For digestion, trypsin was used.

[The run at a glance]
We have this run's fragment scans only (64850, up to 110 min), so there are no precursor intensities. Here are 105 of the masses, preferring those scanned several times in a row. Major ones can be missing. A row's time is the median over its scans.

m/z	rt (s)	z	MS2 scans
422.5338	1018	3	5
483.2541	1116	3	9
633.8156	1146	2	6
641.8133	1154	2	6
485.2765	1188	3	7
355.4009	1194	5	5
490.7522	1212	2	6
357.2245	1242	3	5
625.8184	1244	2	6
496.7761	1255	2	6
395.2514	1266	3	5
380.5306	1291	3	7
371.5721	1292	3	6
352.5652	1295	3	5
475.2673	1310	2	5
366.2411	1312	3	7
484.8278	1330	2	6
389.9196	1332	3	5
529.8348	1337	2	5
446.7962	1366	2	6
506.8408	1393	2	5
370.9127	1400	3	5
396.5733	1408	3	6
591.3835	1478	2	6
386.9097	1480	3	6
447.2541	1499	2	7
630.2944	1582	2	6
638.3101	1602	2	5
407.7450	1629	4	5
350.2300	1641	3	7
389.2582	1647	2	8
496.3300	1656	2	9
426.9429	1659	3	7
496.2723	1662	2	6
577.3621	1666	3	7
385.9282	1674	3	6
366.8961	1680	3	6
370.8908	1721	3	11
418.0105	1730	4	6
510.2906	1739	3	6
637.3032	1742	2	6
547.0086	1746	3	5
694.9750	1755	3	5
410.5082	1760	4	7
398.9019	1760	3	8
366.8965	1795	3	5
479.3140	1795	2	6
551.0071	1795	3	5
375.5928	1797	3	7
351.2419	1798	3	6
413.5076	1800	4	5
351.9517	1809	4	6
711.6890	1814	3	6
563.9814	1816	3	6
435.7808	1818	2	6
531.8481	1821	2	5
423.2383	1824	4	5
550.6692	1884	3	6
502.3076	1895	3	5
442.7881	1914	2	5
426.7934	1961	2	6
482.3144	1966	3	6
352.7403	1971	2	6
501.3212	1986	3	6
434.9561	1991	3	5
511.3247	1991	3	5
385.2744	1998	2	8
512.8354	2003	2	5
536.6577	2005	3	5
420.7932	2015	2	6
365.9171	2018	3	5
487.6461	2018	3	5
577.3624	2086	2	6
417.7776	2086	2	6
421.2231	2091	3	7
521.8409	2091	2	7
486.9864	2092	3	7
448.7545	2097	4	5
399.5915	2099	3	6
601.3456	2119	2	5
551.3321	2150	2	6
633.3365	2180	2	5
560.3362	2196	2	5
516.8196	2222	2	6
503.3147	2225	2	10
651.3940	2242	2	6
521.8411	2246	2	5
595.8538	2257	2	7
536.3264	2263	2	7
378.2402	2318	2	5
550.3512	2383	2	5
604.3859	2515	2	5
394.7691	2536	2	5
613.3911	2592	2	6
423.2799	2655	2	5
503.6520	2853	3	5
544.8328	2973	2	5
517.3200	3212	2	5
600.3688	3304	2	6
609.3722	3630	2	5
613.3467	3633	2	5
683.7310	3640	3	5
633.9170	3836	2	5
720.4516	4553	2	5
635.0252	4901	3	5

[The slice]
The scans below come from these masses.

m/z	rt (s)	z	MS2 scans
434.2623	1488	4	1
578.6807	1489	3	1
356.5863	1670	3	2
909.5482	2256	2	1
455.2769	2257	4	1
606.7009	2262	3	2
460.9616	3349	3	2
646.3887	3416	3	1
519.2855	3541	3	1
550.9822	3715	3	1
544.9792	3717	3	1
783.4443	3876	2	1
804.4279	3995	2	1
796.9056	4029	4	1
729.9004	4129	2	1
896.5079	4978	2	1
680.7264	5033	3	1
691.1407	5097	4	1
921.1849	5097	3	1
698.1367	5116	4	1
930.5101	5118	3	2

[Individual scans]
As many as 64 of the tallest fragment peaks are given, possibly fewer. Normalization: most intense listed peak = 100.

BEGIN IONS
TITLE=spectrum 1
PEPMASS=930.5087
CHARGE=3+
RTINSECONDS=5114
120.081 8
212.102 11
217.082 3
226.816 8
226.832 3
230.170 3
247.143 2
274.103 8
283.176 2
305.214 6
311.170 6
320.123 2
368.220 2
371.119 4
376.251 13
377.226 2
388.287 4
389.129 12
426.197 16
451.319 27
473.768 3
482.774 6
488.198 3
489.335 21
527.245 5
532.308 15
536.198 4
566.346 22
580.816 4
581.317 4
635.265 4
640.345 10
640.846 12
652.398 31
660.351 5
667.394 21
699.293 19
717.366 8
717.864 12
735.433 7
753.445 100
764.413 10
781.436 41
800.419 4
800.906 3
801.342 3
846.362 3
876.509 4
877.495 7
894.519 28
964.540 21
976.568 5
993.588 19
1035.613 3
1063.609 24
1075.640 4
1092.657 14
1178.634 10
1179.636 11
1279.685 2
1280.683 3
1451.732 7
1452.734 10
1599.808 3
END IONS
Identified fragments: 120.081 -> imm F | 212.102 -> internal-PN | 217.082 -> internal-DT | 247.143 -> internal-FV | 274.103 -> internal-DTG | 305.214 -> whole tag | 311.170 -> internal-PNV | 320.123 -> internal-GDF | 376.251 -> b1 | 389.129 -> internal-DTGD | 426.197 -> internal-PNVD | 451.319 -> y1 | 489.335 -> b2 | 527.245 -> internal-PNVDT | 566.346 -> y2 | 652.398 -> b3 | 667.394 -> y3 | 735.433 -> b4-H2O | 753.445 -> b4 | 764.413 -> y4-NH3 | 781.436 -> y4 | 876.509 -> y5-H2O | 877.495 -> y5-NH3 | 894.519 -> y5 | 964.540 -> b6 | 976.568 -> y6-NH3 | 993.588 -> y6 | 1035.613 -> a7 | 1063.609 -> b7 | 1075.640 -> y7-NH3 | 1092.657 -> y7 | 1178.634 -> b8 | 1179.636 -> b8+i | 1279.685 -> b9 | 1280.683 -> b9+i | 1451.732 -> b11 | 1452.734 -> b11+i
Possible peptides: {"(tmtpro)-AIYTPNVDTGDFVVVINTDK(tmtpro)": "99%"}

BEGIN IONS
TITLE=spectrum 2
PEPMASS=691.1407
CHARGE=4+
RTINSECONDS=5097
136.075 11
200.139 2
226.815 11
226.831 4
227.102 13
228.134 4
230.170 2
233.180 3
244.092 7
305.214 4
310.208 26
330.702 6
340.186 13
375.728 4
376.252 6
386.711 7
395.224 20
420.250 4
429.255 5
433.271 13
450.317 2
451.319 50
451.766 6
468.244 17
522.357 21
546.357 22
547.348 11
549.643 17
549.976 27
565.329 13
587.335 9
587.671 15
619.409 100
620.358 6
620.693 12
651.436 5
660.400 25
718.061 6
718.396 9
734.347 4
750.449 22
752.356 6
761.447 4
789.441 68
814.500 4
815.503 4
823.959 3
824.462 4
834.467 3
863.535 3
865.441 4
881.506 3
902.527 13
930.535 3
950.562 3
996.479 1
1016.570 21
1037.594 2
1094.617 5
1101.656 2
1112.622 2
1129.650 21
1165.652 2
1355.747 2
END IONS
Identified fragments: 200.139 -> internal-LN-CO | 227.102 -> internal-PE | 228.134 -> internal-LN | 244.092 -> internal-NE | 305.214 -> whole tag | 310.208 -> y3^2 | 340.186 -> internal-LPE | 375.728 -> y4^2 | 376.252 -> b1 | 433.271 -> b2 | 451.319 -> y1 | 468.244 -> internal-PELQ | 522.357 -> y2 | 546.357 -> b3 | 619.409 -> y3 | 660.400 -> b4 | 750.449 -> y4 | 761.447 -> a5 | 789.441 -> b5 | 863.535 -> y5 | 902.527 -> b6 | 950.562 -> y6 | 1016.570 -> b7 | 1037.594 -> y7 | 1094.617 -> y8 | 1101.656 -> a8 | 1112.622 -> b8-NH3 | 1129.650 -> b8 | 1165.652 -> y9 | 1355.747 -> b10
Possible peptides: {"(tmtpro)-AGLNEINLPELQAGSSIMPAK(tmtpro)": "99%"}

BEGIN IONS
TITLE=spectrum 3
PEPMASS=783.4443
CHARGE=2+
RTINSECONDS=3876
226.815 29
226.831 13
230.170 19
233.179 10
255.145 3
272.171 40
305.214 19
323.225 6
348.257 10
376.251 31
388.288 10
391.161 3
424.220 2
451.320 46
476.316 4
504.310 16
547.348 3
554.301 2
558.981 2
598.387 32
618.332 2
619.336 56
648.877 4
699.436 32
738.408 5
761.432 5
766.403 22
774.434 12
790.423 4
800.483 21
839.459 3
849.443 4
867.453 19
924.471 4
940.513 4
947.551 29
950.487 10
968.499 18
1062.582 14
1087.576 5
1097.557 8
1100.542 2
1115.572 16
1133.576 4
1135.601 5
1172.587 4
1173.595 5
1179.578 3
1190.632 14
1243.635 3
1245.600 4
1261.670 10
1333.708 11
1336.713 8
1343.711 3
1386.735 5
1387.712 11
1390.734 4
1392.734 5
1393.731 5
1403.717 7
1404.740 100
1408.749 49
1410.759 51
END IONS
Identified fragments: 305.214 -> whole tag | 348.257 -> a1 | 376.251 -> b1 | 391.161 -> internal-QDF | 451.320 -> y1 | 476.316 -> a2 | 504.310 -> b2 | 598.387 -> y2 | 619.336 -> b3 | 699.436 -> y3 | 738.408 -> a4 | 766.403 -> b4 | 774.434 -> p-H2O^2 | 800.483 -> y4 | 839.459 -> a5 | 849.443 -> b5-H2O | 867.453 -> b5 | 947.551 -> y5 | 950.487 -> b6-H2O | 968.499 -> b6 | 1062.582 -> y6 | 1087.576 -> a7 | 1097.557 -> b7-H2O | 1115.572 -> b7 | 1190.632 -> y7
Possible peptides: {"(tmtpro)-AQDFTTFK(tmtpro)": "99%"}

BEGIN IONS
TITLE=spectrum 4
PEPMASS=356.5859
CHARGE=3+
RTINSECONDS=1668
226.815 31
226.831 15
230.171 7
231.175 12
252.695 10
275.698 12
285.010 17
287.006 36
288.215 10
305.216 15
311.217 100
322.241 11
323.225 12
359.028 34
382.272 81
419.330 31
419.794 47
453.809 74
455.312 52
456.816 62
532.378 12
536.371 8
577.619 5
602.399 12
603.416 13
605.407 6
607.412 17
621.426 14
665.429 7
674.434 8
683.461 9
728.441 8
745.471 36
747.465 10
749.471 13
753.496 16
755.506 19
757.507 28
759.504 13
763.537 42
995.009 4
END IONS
Identified fragments: no ion series assigned
Possible peptides: no confident match

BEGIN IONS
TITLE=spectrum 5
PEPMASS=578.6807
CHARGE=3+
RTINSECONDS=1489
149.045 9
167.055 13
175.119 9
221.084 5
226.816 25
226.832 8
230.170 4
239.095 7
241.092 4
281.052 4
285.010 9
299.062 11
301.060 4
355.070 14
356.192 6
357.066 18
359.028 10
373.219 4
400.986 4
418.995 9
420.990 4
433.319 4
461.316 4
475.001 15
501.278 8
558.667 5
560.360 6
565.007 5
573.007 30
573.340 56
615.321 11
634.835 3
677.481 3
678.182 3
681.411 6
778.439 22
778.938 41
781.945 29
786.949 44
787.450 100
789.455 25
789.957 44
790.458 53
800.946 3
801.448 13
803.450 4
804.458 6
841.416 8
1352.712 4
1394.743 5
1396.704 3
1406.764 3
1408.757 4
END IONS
Identified fragments: 175.119 -> y1 | 356.192 -> y3-NH3 | 373.219 -> y3 | 433.319 -> a1 | 461.316 -> b1 | 501.278 -> y4 | 560.360 -> b4^2 | 573.007 -> p-NH3^3 | 573.340 -> p-NH3^3+i | 615.321 -> y5 | 681.411 -> b6^2 | 841.416 -> y7
Possible peptides: {"(tmtpro)-RK(tmtpro)PENQPTR": "90%"}

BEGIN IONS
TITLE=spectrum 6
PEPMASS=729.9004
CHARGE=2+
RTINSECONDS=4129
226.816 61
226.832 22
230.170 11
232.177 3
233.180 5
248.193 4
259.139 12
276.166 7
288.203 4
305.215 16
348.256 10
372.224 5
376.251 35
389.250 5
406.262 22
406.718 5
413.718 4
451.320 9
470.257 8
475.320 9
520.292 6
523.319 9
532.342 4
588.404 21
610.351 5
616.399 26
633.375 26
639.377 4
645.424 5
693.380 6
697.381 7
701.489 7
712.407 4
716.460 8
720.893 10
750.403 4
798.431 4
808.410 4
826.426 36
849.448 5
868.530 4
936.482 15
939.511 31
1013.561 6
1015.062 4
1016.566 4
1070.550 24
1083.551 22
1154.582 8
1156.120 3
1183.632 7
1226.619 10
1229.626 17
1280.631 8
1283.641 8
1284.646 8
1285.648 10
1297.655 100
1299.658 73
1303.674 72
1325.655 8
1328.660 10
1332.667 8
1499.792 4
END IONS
Identified fragments: 259.139 -> y2-NH3 | 276.166 -> y2 | 305.215 -> whole tag | 348.256 -> a1 | 372.224 -> y3-NH3 | 376.251 -> b1 | 389.250 -> y3 | 520.292 -> y4 | 523.319 -> b2 | 610.351 -> b3 | 633.375 -> y5 | 697.381 -> b4 | 720.893 -> p-H2O^2 | 798.431 -> a5 | 808.410 -> b5-H2O | 826.426 -> b5 | 849.448 -> y7 | 936.482 -> y8 | 939.511 -> b6 | 1070.550 -> b7 | 1083.551 -> y9 | 1183.632 -> b8
Possible peptides: {"(tmtpro)-AFSSEIMITR": "99%"}

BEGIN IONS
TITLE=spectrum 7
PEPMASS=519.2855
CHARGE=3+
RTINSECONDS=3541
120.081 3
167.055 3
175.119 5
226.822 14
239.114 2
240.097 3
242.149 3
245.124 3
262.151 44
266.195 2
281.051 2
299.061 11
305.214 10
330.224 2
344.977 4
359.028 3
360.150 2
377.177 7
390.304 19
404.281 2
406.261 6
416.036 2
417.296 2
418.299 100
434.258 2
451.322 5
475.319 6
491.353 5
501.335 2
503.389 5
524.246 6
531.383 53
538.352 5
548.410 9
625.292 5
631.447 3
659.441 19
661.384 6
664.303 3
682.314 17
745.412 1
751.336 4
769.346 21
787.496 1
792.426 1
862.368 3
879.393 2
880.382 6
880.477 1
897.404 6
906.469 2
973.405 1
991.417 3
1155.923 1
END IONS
Identified fragments: 120.081 -> imm F | 175.119 -> y1 | 242.149 -> internal-LQ | 245.124 -> y2-NH3 | 262.151 -> y2 | 305.214 -> whole tag | 360.150 -> y3-NH3 | 377.177 -> y3 | 390.304 -> a1 | 418.299 -> b1 | 503.389 -> a2 | 524.246 -> y4 | 531.383 -> b2 | 625.292 -> y5 | 631.447 -> a3 | 659.441 -> b3 | 664.303 -> y6-H2O | 682.314 -> y6 | 751.336 -> y7-H2O | 769.346 -> y7 | 787.496 -> b4 | 879.393 -> y8-H2O | 880.382 -> y8-NH3 | 897.404 -> y8
Possible peptides: {"(tmtpro)-LLQQSGTFDSR": "99%"}

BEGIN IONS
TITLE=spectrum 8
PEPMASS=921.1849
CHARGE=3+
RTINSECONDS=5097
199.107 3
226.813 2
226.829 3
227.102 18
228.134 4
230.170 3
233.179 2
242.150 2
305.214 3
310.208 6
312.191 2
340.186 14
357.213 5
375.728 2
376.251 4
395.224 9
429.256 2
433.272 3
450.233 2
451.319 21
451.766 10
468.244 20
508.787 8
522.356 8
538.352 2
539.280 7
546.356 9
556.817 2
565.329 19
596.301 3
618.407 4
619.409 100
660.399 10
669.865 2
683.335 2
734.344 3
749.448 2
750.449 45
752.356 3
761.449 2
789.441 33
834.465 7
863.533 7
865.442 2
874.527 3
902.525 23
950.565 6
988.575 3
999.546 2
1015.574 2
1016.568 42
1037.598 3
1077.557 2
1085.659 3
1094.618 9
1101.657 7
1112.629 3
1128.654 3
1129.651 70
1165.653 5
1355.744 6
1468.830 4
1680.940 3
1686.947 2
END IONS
The same neutral mass as scan 2, in a different charge state and at about the same time. The peaks in common include that scan's y3^2, y4, y4^2, y5, y6, y7, y8 and y9.
Identified fragments: 199.107 -> internal-PE-CO | 227.102 -> internal-PE | 228.134 -> internal-LN | 242.150 -> internal-LQ | 305.214 -> whole tag | 310.208 -> y3^2 | 340.186 -> internal-LPE | 375.728 -> y4^2 | 376.251 -> b1 | 433.272 -> b2 | 451.319 -> y1 | 468.244 -> internal-PELQ | 522.356 -> y2 | 539.280 -> internal-PELQA | 546.356 -> b3 | 596.301 -> internal-PELQAG | 619.409 -> y3 | 660.399 -> b4 | 750.449 -> y4 | 761.449 -> a5 | 789.441 -> b5 | 863.533 -> y5 | 874.527 -> a6 | 902.525 -> b6 | 950.565 -> y6 | 988.575 -> a7 | 999.546 -> b7-NH3 | 1016.568 -> b7 | 1037.598 -> y7 | 1094.618 -> y8 | 1101.657 -> a8 | 1112.629 -> b8-NH3 | 1129.651 -> b8 | 1165.653 -> y9 | 1355.744 -> b10 | 1468.830 -> b11
Possible peptides: {"(tmtpro)-AGLNEINLPELQAGSSIMPAK(tmtpro)": "99%"}

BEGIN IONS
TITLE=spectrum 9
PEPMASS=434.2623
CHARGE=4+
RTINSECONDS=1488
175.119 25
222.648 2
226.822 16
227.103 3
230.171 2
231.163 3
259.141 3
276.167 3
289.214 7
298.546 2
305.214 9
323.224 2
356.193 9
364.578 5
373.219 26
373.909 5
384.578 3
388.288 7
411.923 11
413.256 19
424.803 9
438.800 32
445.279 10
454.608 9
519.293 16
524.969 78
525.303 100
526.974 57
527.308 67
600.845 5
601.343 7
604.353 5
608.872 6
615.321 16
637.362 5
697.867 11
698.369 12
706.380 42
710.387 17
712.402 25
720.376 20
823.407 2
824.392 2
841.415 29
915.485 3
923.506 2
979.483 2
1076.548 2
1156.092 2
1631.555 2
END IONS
The same neutral mass as scan 5, in a different charge state and at about the same time. Recurring here: that scan's y1, y3, y5 and y7.
Identified fragments: 175.119 -> y1 | 231.163 -> b1^2 | 259.141 -> y2-NH3 | 276.167 -> y2 | 298.546 -> b2^3 | 305.214 -> whole tag | 356.193 -> y3-NH3 | 373.219 -> y3 | 373.909 -> b4^3 | 411.923 -> b5^3 | 438.800 -> b2-NH3^2 | 454.608 -> b6^3 | 608.872 -> b5-NH3^2 | 615.321 -> y5 | 637.362 -> y8^2 | 823.407 -> y7-H2O | 824.392 -> y7-NH3 | 841.415 -> y7
Possible peptides: {"(tmtpro)-RK(tmtpro)PENQPTR": "99%"}

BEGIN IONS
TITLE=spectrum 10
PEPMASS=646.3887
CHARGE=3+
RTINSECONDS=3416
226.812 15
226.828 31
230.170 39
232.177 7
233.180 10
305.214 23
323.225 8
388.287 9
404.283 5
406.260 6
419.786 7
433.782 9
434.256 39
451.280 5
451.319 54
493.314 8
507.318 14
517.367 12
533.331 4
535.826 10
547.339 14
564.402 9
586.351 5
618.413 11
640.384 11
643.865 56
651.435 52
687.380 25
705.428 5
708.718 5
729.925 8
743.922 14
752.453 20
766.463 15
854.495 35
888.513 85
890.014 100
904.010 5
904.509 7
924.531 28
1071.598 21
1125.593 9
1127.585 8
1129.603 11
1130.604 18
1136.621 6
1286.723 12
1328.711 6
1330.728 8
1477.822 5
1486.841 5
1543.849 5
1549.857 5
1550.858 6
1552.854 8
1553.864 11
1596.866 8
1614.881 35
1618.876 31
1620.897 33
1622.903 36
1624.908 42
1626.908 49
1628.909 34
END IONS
Identified fragments: 305.214 -> whole tag | 406.260 -> a1 | 433.782 -> b2^2 | 434.256 -> b1 | 451.319 -> y1 | 507.318 -> b3^2 | 535.826 -> b4^2 | 564.402 -> y2 | 586.351 -> b5^2 | 640.384 -> p-H2O^3 | 643.865 -> b6^2 | 651.435 -> y3 | 687.380 -> b7^2 | 743.922 -> b8^2 | 752.453 -> y8^2 | 766.463 -> y4 | 924.531 -> y6 | 1071.598 -> y7 | 1286.723 -> b6 | 1486.841 -> b8
Possible peptides: {"(tmtpro)-EK(tmtpro)FGTDSLK(tmtpro)": "99%"}

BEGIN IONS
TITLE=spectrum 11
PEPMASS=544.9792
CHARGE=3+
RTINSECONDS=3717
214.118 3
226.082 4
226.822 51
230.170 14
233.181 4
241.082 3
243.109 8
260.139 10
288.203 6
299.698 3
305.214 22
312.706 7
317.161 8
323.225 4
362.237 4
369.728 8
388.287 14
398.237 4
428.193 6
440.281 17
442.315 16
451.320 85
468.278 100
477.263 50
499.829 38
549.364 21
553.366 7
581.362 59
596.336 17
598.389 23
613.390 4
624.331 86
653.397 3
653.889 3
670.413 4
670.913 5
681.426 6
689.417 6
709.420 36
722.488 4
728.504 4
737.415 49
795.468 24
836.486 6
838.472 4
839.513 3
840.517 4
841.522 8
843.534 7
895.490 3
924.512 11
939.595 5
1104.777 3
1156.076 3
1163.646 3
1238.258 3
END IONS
Identified fragments: 299.698 -> y2^2 | 305.214 -> whole tag | 369.728 -> y4^2 | 398.237 -> y5^2 | 440.281 -> a1 | 451.320 -> y1 | 468.278 -> b1 | 553.366 -> a2 | 581.362 -> b2 | 598.389 -> y2 | 681.426 -> y3 | 709.420 -> b3 | 795.468 -> y5 | 895.490 -> b5 | 924.512 -> y6
Possible peptides: {"(tmtpro)-YLQEGGT(-h2o)FK(tmtpro)": "90%"}

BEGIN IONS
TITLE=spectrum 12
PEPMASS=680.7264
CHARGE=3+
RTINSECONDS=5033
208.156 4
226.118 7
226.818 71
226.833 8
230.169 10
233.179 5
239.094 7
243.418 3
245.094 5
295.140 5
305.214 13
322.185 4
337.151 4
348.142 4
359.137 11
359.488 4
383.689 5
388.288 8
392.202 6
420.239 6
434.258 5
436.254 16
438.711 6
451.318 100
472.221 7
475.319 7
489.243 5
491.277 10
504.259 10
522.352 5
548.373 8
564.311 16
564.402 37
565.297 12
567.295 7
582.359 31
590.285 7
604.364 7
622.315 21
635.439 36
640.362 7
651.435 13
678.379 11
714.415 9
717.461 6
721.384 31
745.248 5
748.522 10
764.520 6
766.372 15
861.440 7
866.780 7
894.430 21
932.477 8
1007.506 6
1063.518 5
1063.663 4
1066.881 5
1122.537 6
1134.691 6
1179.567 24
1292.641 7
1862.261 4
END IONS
Identified fragments: 305.214 -> whole tag | 436.254 -> b1 | 451.318 -> y1 | 564.311 -> b2 | 564.402 -> y2 | 635.439 -> y3 | 748.522 -> y4 | 766.372 -> b4 | 894.430 -> b5 | 1007.506 -> b6 | 1122.537 -> b7 | 1179.567 -> b8 | 1292.641 -> b9
Possible peptides: {"(tmtpro)-MQSDQLDGLIALK(tmtpro)": "99%"}

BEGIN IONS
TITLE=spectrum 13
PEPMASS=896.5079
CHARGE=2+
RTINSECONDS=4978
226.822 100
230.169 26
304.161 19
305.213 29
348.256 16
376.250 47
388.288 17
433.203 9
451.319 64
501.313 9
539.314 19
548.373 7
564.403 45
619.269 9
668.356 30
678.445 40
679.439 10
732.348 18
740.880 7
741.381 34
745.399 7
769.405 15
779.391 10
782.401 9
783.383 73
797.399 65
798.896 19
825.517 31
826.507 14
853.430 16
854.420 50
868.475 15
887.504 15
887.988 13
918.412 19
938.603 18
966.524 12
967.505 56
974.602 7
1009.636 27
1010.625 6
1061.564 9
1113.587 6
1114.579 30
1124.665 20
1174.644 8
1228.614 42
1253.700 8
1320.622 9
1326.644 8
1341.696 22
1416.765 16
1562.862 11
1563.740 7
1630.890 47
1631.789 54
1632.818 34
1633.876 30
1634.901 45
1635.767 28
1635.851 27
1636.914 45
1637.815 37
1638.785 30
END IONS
Identified fragments: 305.213 -> whole tag | 348.256 -> a1 | 376.250 -> b1 | 451.319 -> y1 | 539.314 -> b2 | 564.403 -> y2 | 668.356 -> b3 | 678.445 -> y3 | 783.383 -> b4 | 825.517 -> y4 | 854.420 -> b5 | 887.504 -> p-H2O^2 | 887.988 -> p-NH3^2 | 938.603 -> y5 | 967.505 -> b6 | 1009.636 -> y6 | 1114.579 -> b7 | 1124.665 -> y7 | 1228.614 -> b8 | 1253.700 -> y8 | 1341.696 -> b9 | 1416.765 -> y9
Possible peptides: {"(tmtpro)-AYEN(deam)ALFNLK(tmtpro)": "99%"}

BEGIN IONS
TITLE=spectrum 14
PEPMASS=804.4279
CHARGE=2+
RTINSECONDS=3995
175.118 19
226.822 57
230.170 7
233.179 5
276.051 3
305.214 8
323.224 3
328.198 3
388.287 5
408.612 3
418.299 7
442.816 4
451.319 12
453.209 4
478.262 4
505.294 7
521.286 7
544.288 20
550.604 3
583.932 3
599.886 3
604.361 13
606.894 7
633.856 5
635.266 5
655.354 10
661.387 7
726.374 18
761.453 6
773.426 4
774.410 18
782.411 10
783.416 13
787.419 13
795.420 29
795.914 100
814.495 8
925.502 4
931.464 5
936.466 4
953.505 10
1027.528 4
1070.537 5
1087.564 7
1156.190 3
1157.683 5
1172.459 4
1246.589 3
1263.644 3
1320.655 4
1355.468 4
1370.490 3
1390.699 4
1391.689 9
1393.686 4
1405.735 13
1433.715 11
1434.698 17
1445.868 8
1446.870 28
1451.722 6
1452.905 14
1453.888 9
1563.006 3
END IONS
Identified fragments: 175.118 -> y1 | 305.214 -> whole tag | 328.198 -> y3-NH3 | 521.286 -> b2 | 544.288 -> y8^2 | 655.354 -> y5 | 795.420 -> p-H2O^2 | 795.914 -> p-NH3^2 | 925.502 -> a5 | 931.464 -> y7 | 936.466 -> b5-NH3 | 953.505 -> b5 | 1070.537 -> y8-NH3 | 1087.564 -> y8 | 1246.589 -> b7-NH3 | 1263.644 -> b7 | 1320.655 -> b8 | 1405.735 -> a9 | 1433.715 -> b9
Possible peptides: {"(tmtpro)-TDRFEYFGLR": "99%"}

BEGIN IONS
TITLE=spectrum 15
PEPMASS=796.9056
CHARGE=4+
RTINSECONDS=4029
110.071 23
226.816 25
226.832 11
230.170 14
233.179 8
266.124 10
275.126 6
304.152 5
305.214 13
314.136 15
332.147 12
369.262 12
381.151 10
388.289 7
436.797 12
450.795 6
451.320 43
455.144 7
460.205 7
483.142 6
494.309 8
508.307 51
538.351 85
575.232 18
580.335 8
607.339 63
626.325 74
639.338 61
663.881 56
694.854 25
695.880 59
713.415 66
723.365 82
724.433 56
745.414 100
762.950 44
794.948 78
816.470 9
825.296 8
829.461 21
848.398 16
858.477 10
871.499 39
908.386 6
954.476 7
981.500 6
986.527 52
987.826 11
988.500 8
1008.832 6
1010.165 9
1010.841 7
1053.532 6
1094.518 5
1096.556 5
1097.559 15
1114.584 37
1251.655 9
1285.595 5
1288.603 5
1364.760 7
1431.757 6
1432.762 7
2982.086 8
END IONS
Identified fragments: 110.071 -> imm H | 266.124 -> internal-HQ | 275.126 -> internal-HH | 305.214 -> whole tag | 332.147 -> internal-GHH | 369.262 -> b1^2 | 381.151 -> internal-HQD | 450.795 -> b2^2 | 451.320 -> y1 | 460.205 -> internal-GHHQ | 483.142 -> internal-C(triox)GHH | 508.307 -> b3^2 | 538.351 -> y2 | 626.325 -> y7^2 | 639.338 -> b5^2 | 694.854 -> y8^2 | 695.880 -> b6^2 | 723.365 -> y9^2 | 724.433 -> y3 | 745.414 -> b7^2 | 794.948 -> b8^2 | 848.398 -> y11^2 | 871.499 -> y4 | 954.476 -> y13^2 | 986.527 -> y5 | 1097.559 -> y6-NH3 | 1114.584 -> y6
Possible peptides: {"(tmtpro)-K(tmtpro)YDM(ox)DLVVC(triox)GHHQDFWSK(tmtpro)": "90%"}

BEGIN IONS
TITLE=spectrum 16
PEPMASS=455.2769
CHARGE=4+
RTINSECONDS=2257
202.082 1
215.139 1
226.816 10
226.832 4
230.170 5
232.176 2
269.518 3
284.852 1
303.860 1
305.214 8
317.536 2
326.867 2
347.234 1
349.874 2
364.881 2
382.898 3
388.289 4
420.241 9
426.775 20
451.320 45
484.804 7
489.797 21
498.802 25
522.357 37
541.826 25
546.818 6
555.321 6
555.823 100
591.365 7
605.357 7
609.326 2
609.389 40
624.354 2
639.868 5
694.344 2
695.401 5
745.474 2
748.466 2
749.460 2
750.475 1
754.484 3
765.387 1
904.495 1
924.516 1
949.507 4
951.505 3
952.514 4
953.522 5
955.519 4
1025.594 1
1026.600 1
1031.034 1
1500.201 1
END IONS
Identified fragments: 202.082 -> internal-SN | 305.214 -> whole tag | 420.241 -> b1 | 426.775 -> b2^2 | 451.320 -> y1 | 489.797 -> b4-H2O^2 | 498.802 -> b4^2 | 522.357 -> y2 | 546.818 -> b5-H2O^2 | 555.823 -> b5^2 | 605.357 -> b6^2 | 609.389 -> y3 | 639.868 -> b7-H2O^2
Possible peptides: {"(tmtpro)-DK(tmtpro)GSNVSAK(tmtpro)": "99%"}

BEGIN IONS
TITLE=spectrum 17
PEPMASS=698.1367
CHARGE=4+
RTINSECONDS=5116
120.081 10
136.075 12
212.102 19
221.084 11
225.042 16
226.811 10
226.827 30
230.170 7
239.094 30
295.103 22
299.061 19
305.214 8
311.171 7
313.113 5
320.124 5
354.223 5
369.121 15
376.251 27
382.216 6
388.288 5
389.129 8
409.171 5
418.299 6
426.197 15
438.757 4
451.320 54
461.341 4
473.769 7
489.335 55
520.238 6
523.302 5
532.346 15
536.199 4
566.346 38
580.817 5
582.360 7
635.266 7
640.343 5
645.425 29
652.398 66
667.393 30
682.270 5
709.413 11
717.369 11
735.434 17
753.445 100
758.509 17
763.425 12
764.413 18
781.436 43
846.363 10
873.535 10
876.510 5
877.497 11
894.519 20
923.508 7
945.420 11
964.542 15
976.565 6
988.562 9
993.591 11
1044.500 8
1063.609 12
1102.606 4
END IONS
Same neutral mass as scan 1, at another charge and at about the same time. Shared peaks include that scan's b6, b7, y1, y2, y3, y4, y5 and y6.
Identified fragments: 120.081 -> imm F | 136.075 -> imm Y | 212.102 -> internal-PN | 305.214 -> whole tag | 311.171 -> internal-PNV | 320.124 -> internal-GDF | 376.251 -> b1 | 382.216 -> y4-H2O^2 | 389.129 -> internal-DTGD | 426.197 -> internal-PNVD | 438.757 -> y5-H2O^2 | 451.320 -> y1 | 461.341 -> a2 | 489.335 -> b2 | 566.346 -> y2 | 652.398 -> b3 | 667.393 -> y3 | 735.434 -> b4-H2O | 753.445 -> b4 | 763.425 -> y4-H2O | 764.413 -> y4-NH3 | 781.436 -> y4 | 876.510 -> y5-H2O | 877.497 -> y5-NH3 | 894.519 -> y5 | 964.542 -> b6 | 976.565 -> y6-NH3 | 993.591 -> y6 | 1063.609 -> b7
Possible peptides: {"(tmtpro)-AIYTPNVDTGDFVVVINTDK(tmtpro)": "99%"}

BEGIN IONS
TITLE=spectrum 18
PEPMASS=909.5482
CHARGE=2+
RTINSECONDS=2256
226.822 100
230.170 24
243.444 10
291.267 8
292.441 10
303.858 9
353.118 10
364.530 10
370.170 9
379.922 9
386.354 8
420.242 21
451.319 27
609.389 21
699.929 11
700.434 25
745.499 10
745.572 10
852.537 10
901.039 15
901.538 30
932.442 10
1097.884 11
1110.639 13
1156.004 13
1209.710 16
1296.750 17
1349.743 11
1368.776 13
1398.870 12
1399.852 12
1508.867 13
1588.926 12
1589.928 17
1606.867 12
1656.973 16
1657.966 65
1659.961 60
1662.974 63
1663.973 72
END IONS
Same neutral mass as scan 16, at another charge and at about the same time. Recurring here: that scan's b1, y1 and y3.
Identified fragments: 420.242 -> b1 | 451.319 -> y1 | 609.389 -> y3 | 699.929 -> y8^2 | 852.537 -> b2 | 901.039 -> p-NH3^2 | 901.538 -> p-NH3^2+i | 1110.639 -> b5 | 1209.710 -> b6 | 1296.750 -> b7 | 1398.870 -> y8
Possible peptides: {"(tmtpro)-DK(tmtpro)GSNVSAK(tmtpro)": "99%"}

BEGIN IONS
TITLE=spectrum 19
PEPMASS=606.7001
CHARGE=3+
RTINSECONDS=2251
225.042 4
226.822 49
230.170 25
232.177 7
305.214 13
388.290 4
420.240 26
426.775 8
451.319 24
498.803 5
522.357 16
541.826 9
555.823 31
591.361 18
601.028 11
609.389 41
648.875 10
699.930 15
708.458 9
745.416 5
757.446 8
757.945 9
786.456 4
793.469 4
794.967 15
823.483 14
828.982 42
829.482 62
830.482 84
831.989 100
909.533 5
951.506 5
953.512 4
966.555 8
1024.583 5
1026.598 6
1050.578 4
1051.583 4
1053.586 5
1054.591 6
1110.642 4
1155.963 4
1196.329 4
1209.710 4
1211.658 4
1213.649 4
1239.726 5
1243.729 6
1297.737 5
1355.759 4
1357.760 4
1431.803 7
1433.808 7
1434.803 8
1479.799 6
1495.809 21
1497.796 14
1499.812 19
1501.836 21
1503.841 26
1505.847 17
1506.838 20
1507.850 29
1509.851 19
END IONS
Same neutral mass as scan 16, in a different charge state and at about the same time. Shared peaks include scan 16's b1, b2^2, b4^2, b5^2, y1, y2 and y3.
Identified fragments: 305.214 -> whole tag | 420.240 -> b1 | 426.775 -> b2^2 | 451.319 -> y1 | 498.803 -> b4^2 | 522.357 -> y2 | 555.823 -> b5^2 | 601.028 -> p-NH3^3 | 609.389 -> y3 | 648.875 -> b7^2 | 699.930 -> y8^2 | 708.458 -> y4 | 909.533 -> y6 | 966.555 -> y7 | 1110.642 -> b5 | 1209.710 -> b6
Possible peptides: {"(tmtpro)-DK(tmtpro)GSNVSAK(tmtpro)": "99%"}

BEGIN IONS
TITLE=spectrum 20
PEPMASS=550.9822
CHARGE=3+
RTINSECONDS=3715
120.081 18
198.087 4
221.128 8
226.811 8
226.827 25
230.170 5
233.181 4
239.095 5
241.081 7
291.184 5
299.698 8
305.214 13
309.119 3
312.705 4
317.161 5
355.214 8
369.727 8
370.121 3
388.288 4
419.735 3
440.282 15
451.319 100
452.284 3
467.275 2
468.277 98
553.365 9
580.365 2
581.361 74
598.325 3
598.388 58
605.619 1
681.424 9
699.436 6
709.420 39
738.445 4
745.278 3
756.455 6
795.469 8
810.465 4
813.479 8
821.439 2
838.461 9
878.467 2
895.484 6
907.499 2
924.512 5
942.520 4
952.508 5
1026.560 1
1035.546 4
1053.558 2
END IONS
Compared with scan 11, the neutral mass is about 18.01 Da heavier. The peaks in common include scan 11's b1, b2, b3, b5, y1, y2 and y2^2. Moved by the same mass: scan 11's y3 to 699.436, y5 to 813.479, y6 to 942.520.
Identified fragments: 120.081 -> imm F | 291.184 -> y2-NH3^2 | 299.698 -> y2^2 | 305.214 -> whole tag | 369.727 -> y4-H2O^2 | 440.282 -> a1 | 451.319 -> y1 | 468.277 -> b1 | 553.365 -> a2 | 581.361 -> b2 | 598.388 -> y2 | 681.424 -> a3 | 699.436 -> y3 | 709.420 -> b3 | 738.445 -> y4-H2O | 756.455 -> y4 | 795.469 -> y5-H2O | 810.465 -> a4 | 813.479 -> y5 | 821.439 -> b4-NH3 | 838.461 -> b4 | 895.484 -> b5 | 924.512 -> y6-H2O | 942.520 -> y6 | 952.508 -> b6 | 1035.546 -> b7-H2O | 1053.558 -> b7
Possible peptides: {"(tmtpro)-YLQEGGTFK(tmtpro)": "99%"}

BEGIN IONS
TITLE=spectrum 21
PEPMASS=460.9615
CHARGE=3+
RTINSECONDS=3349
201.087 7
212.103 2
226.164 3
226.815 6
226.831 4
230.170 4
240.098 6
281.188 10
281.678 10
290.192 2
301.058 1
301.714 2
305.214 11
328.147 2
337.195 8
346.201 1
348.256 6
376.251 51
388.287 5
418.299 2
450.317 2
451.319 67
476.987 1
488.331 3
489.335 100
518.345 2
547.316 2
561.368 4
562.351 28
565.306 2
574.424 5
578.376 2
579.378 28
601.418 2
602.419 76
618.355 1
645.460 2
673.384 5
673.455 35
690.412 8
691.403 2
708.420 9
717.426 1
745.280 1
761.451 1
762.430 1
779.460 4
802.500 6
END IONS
Identified fragments: 201.087 -> internal-AE | 226.164 -> y1^2 | 281.678 -> y2-NH3^2 | 290.192 -> y2^2 | 305.214 -> whole tag | 346.201 -> y3-NH3^2 | 348.256 -> a1 | 376.251 -> b1 | 451.319 -> y1 | 489.335 -> b2 | 561.368 -> y2-H2O | 562.351 -> y2-NH3 | 574.424 -> a3 | 579.378 -> y2 | 602.419 -> b3 | 645.460 -> a4 | 673.455 -> b4 | 690.412 -> y3-H2O | 708.420 -> y3 | 761.451 -> y4-H2O | 762.430 -> y4-NH3 | 779.460 -> y4 | 802.500 -> b5
Possible peptides: {"(tmtpro)-AILAEQK(tmtpro)": "50%", "(tmtpro)-ALLAEQK(tmtpro)": "50%"}
The sequence fits with Ile and with Leu.

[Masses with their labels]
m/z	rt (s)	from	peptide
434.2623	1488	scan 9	(tmtpro)-RK(tmtpro)PENQPTR
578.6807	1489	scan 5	(tmtpro)-RK(tmtpro)PENQPTR
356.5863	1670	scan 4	not assigned
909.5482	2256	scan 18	(tmtpro)-DK(tmtpro)GSNVSAK(tmtpro)
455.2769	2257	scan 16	(tmtpro)-DK(tmtpro)GSNVSAK(tmtpro)
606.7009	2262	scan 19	(tmtpro)-DK(tmtpro)GSNVSAK(tmtpro)
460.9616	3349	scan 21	(tmtpro)-AILAEQK(tmtpro) (I or L uncertain)
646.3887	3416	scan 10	(tmtpro)-EK(tmtpro)FGTDSLK(tmtpro)
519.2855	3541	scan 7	(tmtpro)-LLQQSGTFDSR
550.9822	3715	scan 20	(tmtpro)-YLQEGGTFK(tmtpro)
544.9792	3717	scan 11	(tmtpro)-YLQEGGT(-h2o)FK(tmtpro)
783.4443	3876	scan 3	(tmtpro)-AQDFTTFK(tmtpro)
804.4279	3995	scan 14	(tmtpro)-TDRFEYFGLR
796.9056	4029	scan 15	(tmtpro)-K(tmtpro)YDM(ox)DLVVC(triox)GHHQDFWSK(tmtpro)
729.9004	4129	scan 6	(tmtpro)-AFSSEIMITR
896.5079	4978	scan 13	(tmtpro)-AYEN(deam)ALFNLK(tmtpro)
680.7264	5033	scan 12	(tmtpro)-MQSDQLDGLIALK(tmtpro)
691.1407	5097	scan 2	(tmtpro)-AGLNEINLPELQAGSSIMPAK(tmtpro)
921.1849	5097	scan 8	(tmtpro)-AGLNEINLPELQAGSSIMPAK(tmtpro)
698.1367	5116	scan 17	(tmtpro)-AIYTPNVDTGDFVVVINTDK(tmtpro)
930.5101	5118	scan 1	(tmtpro)-AIYTPNVDTGDFVVVINTDK(tmtpro)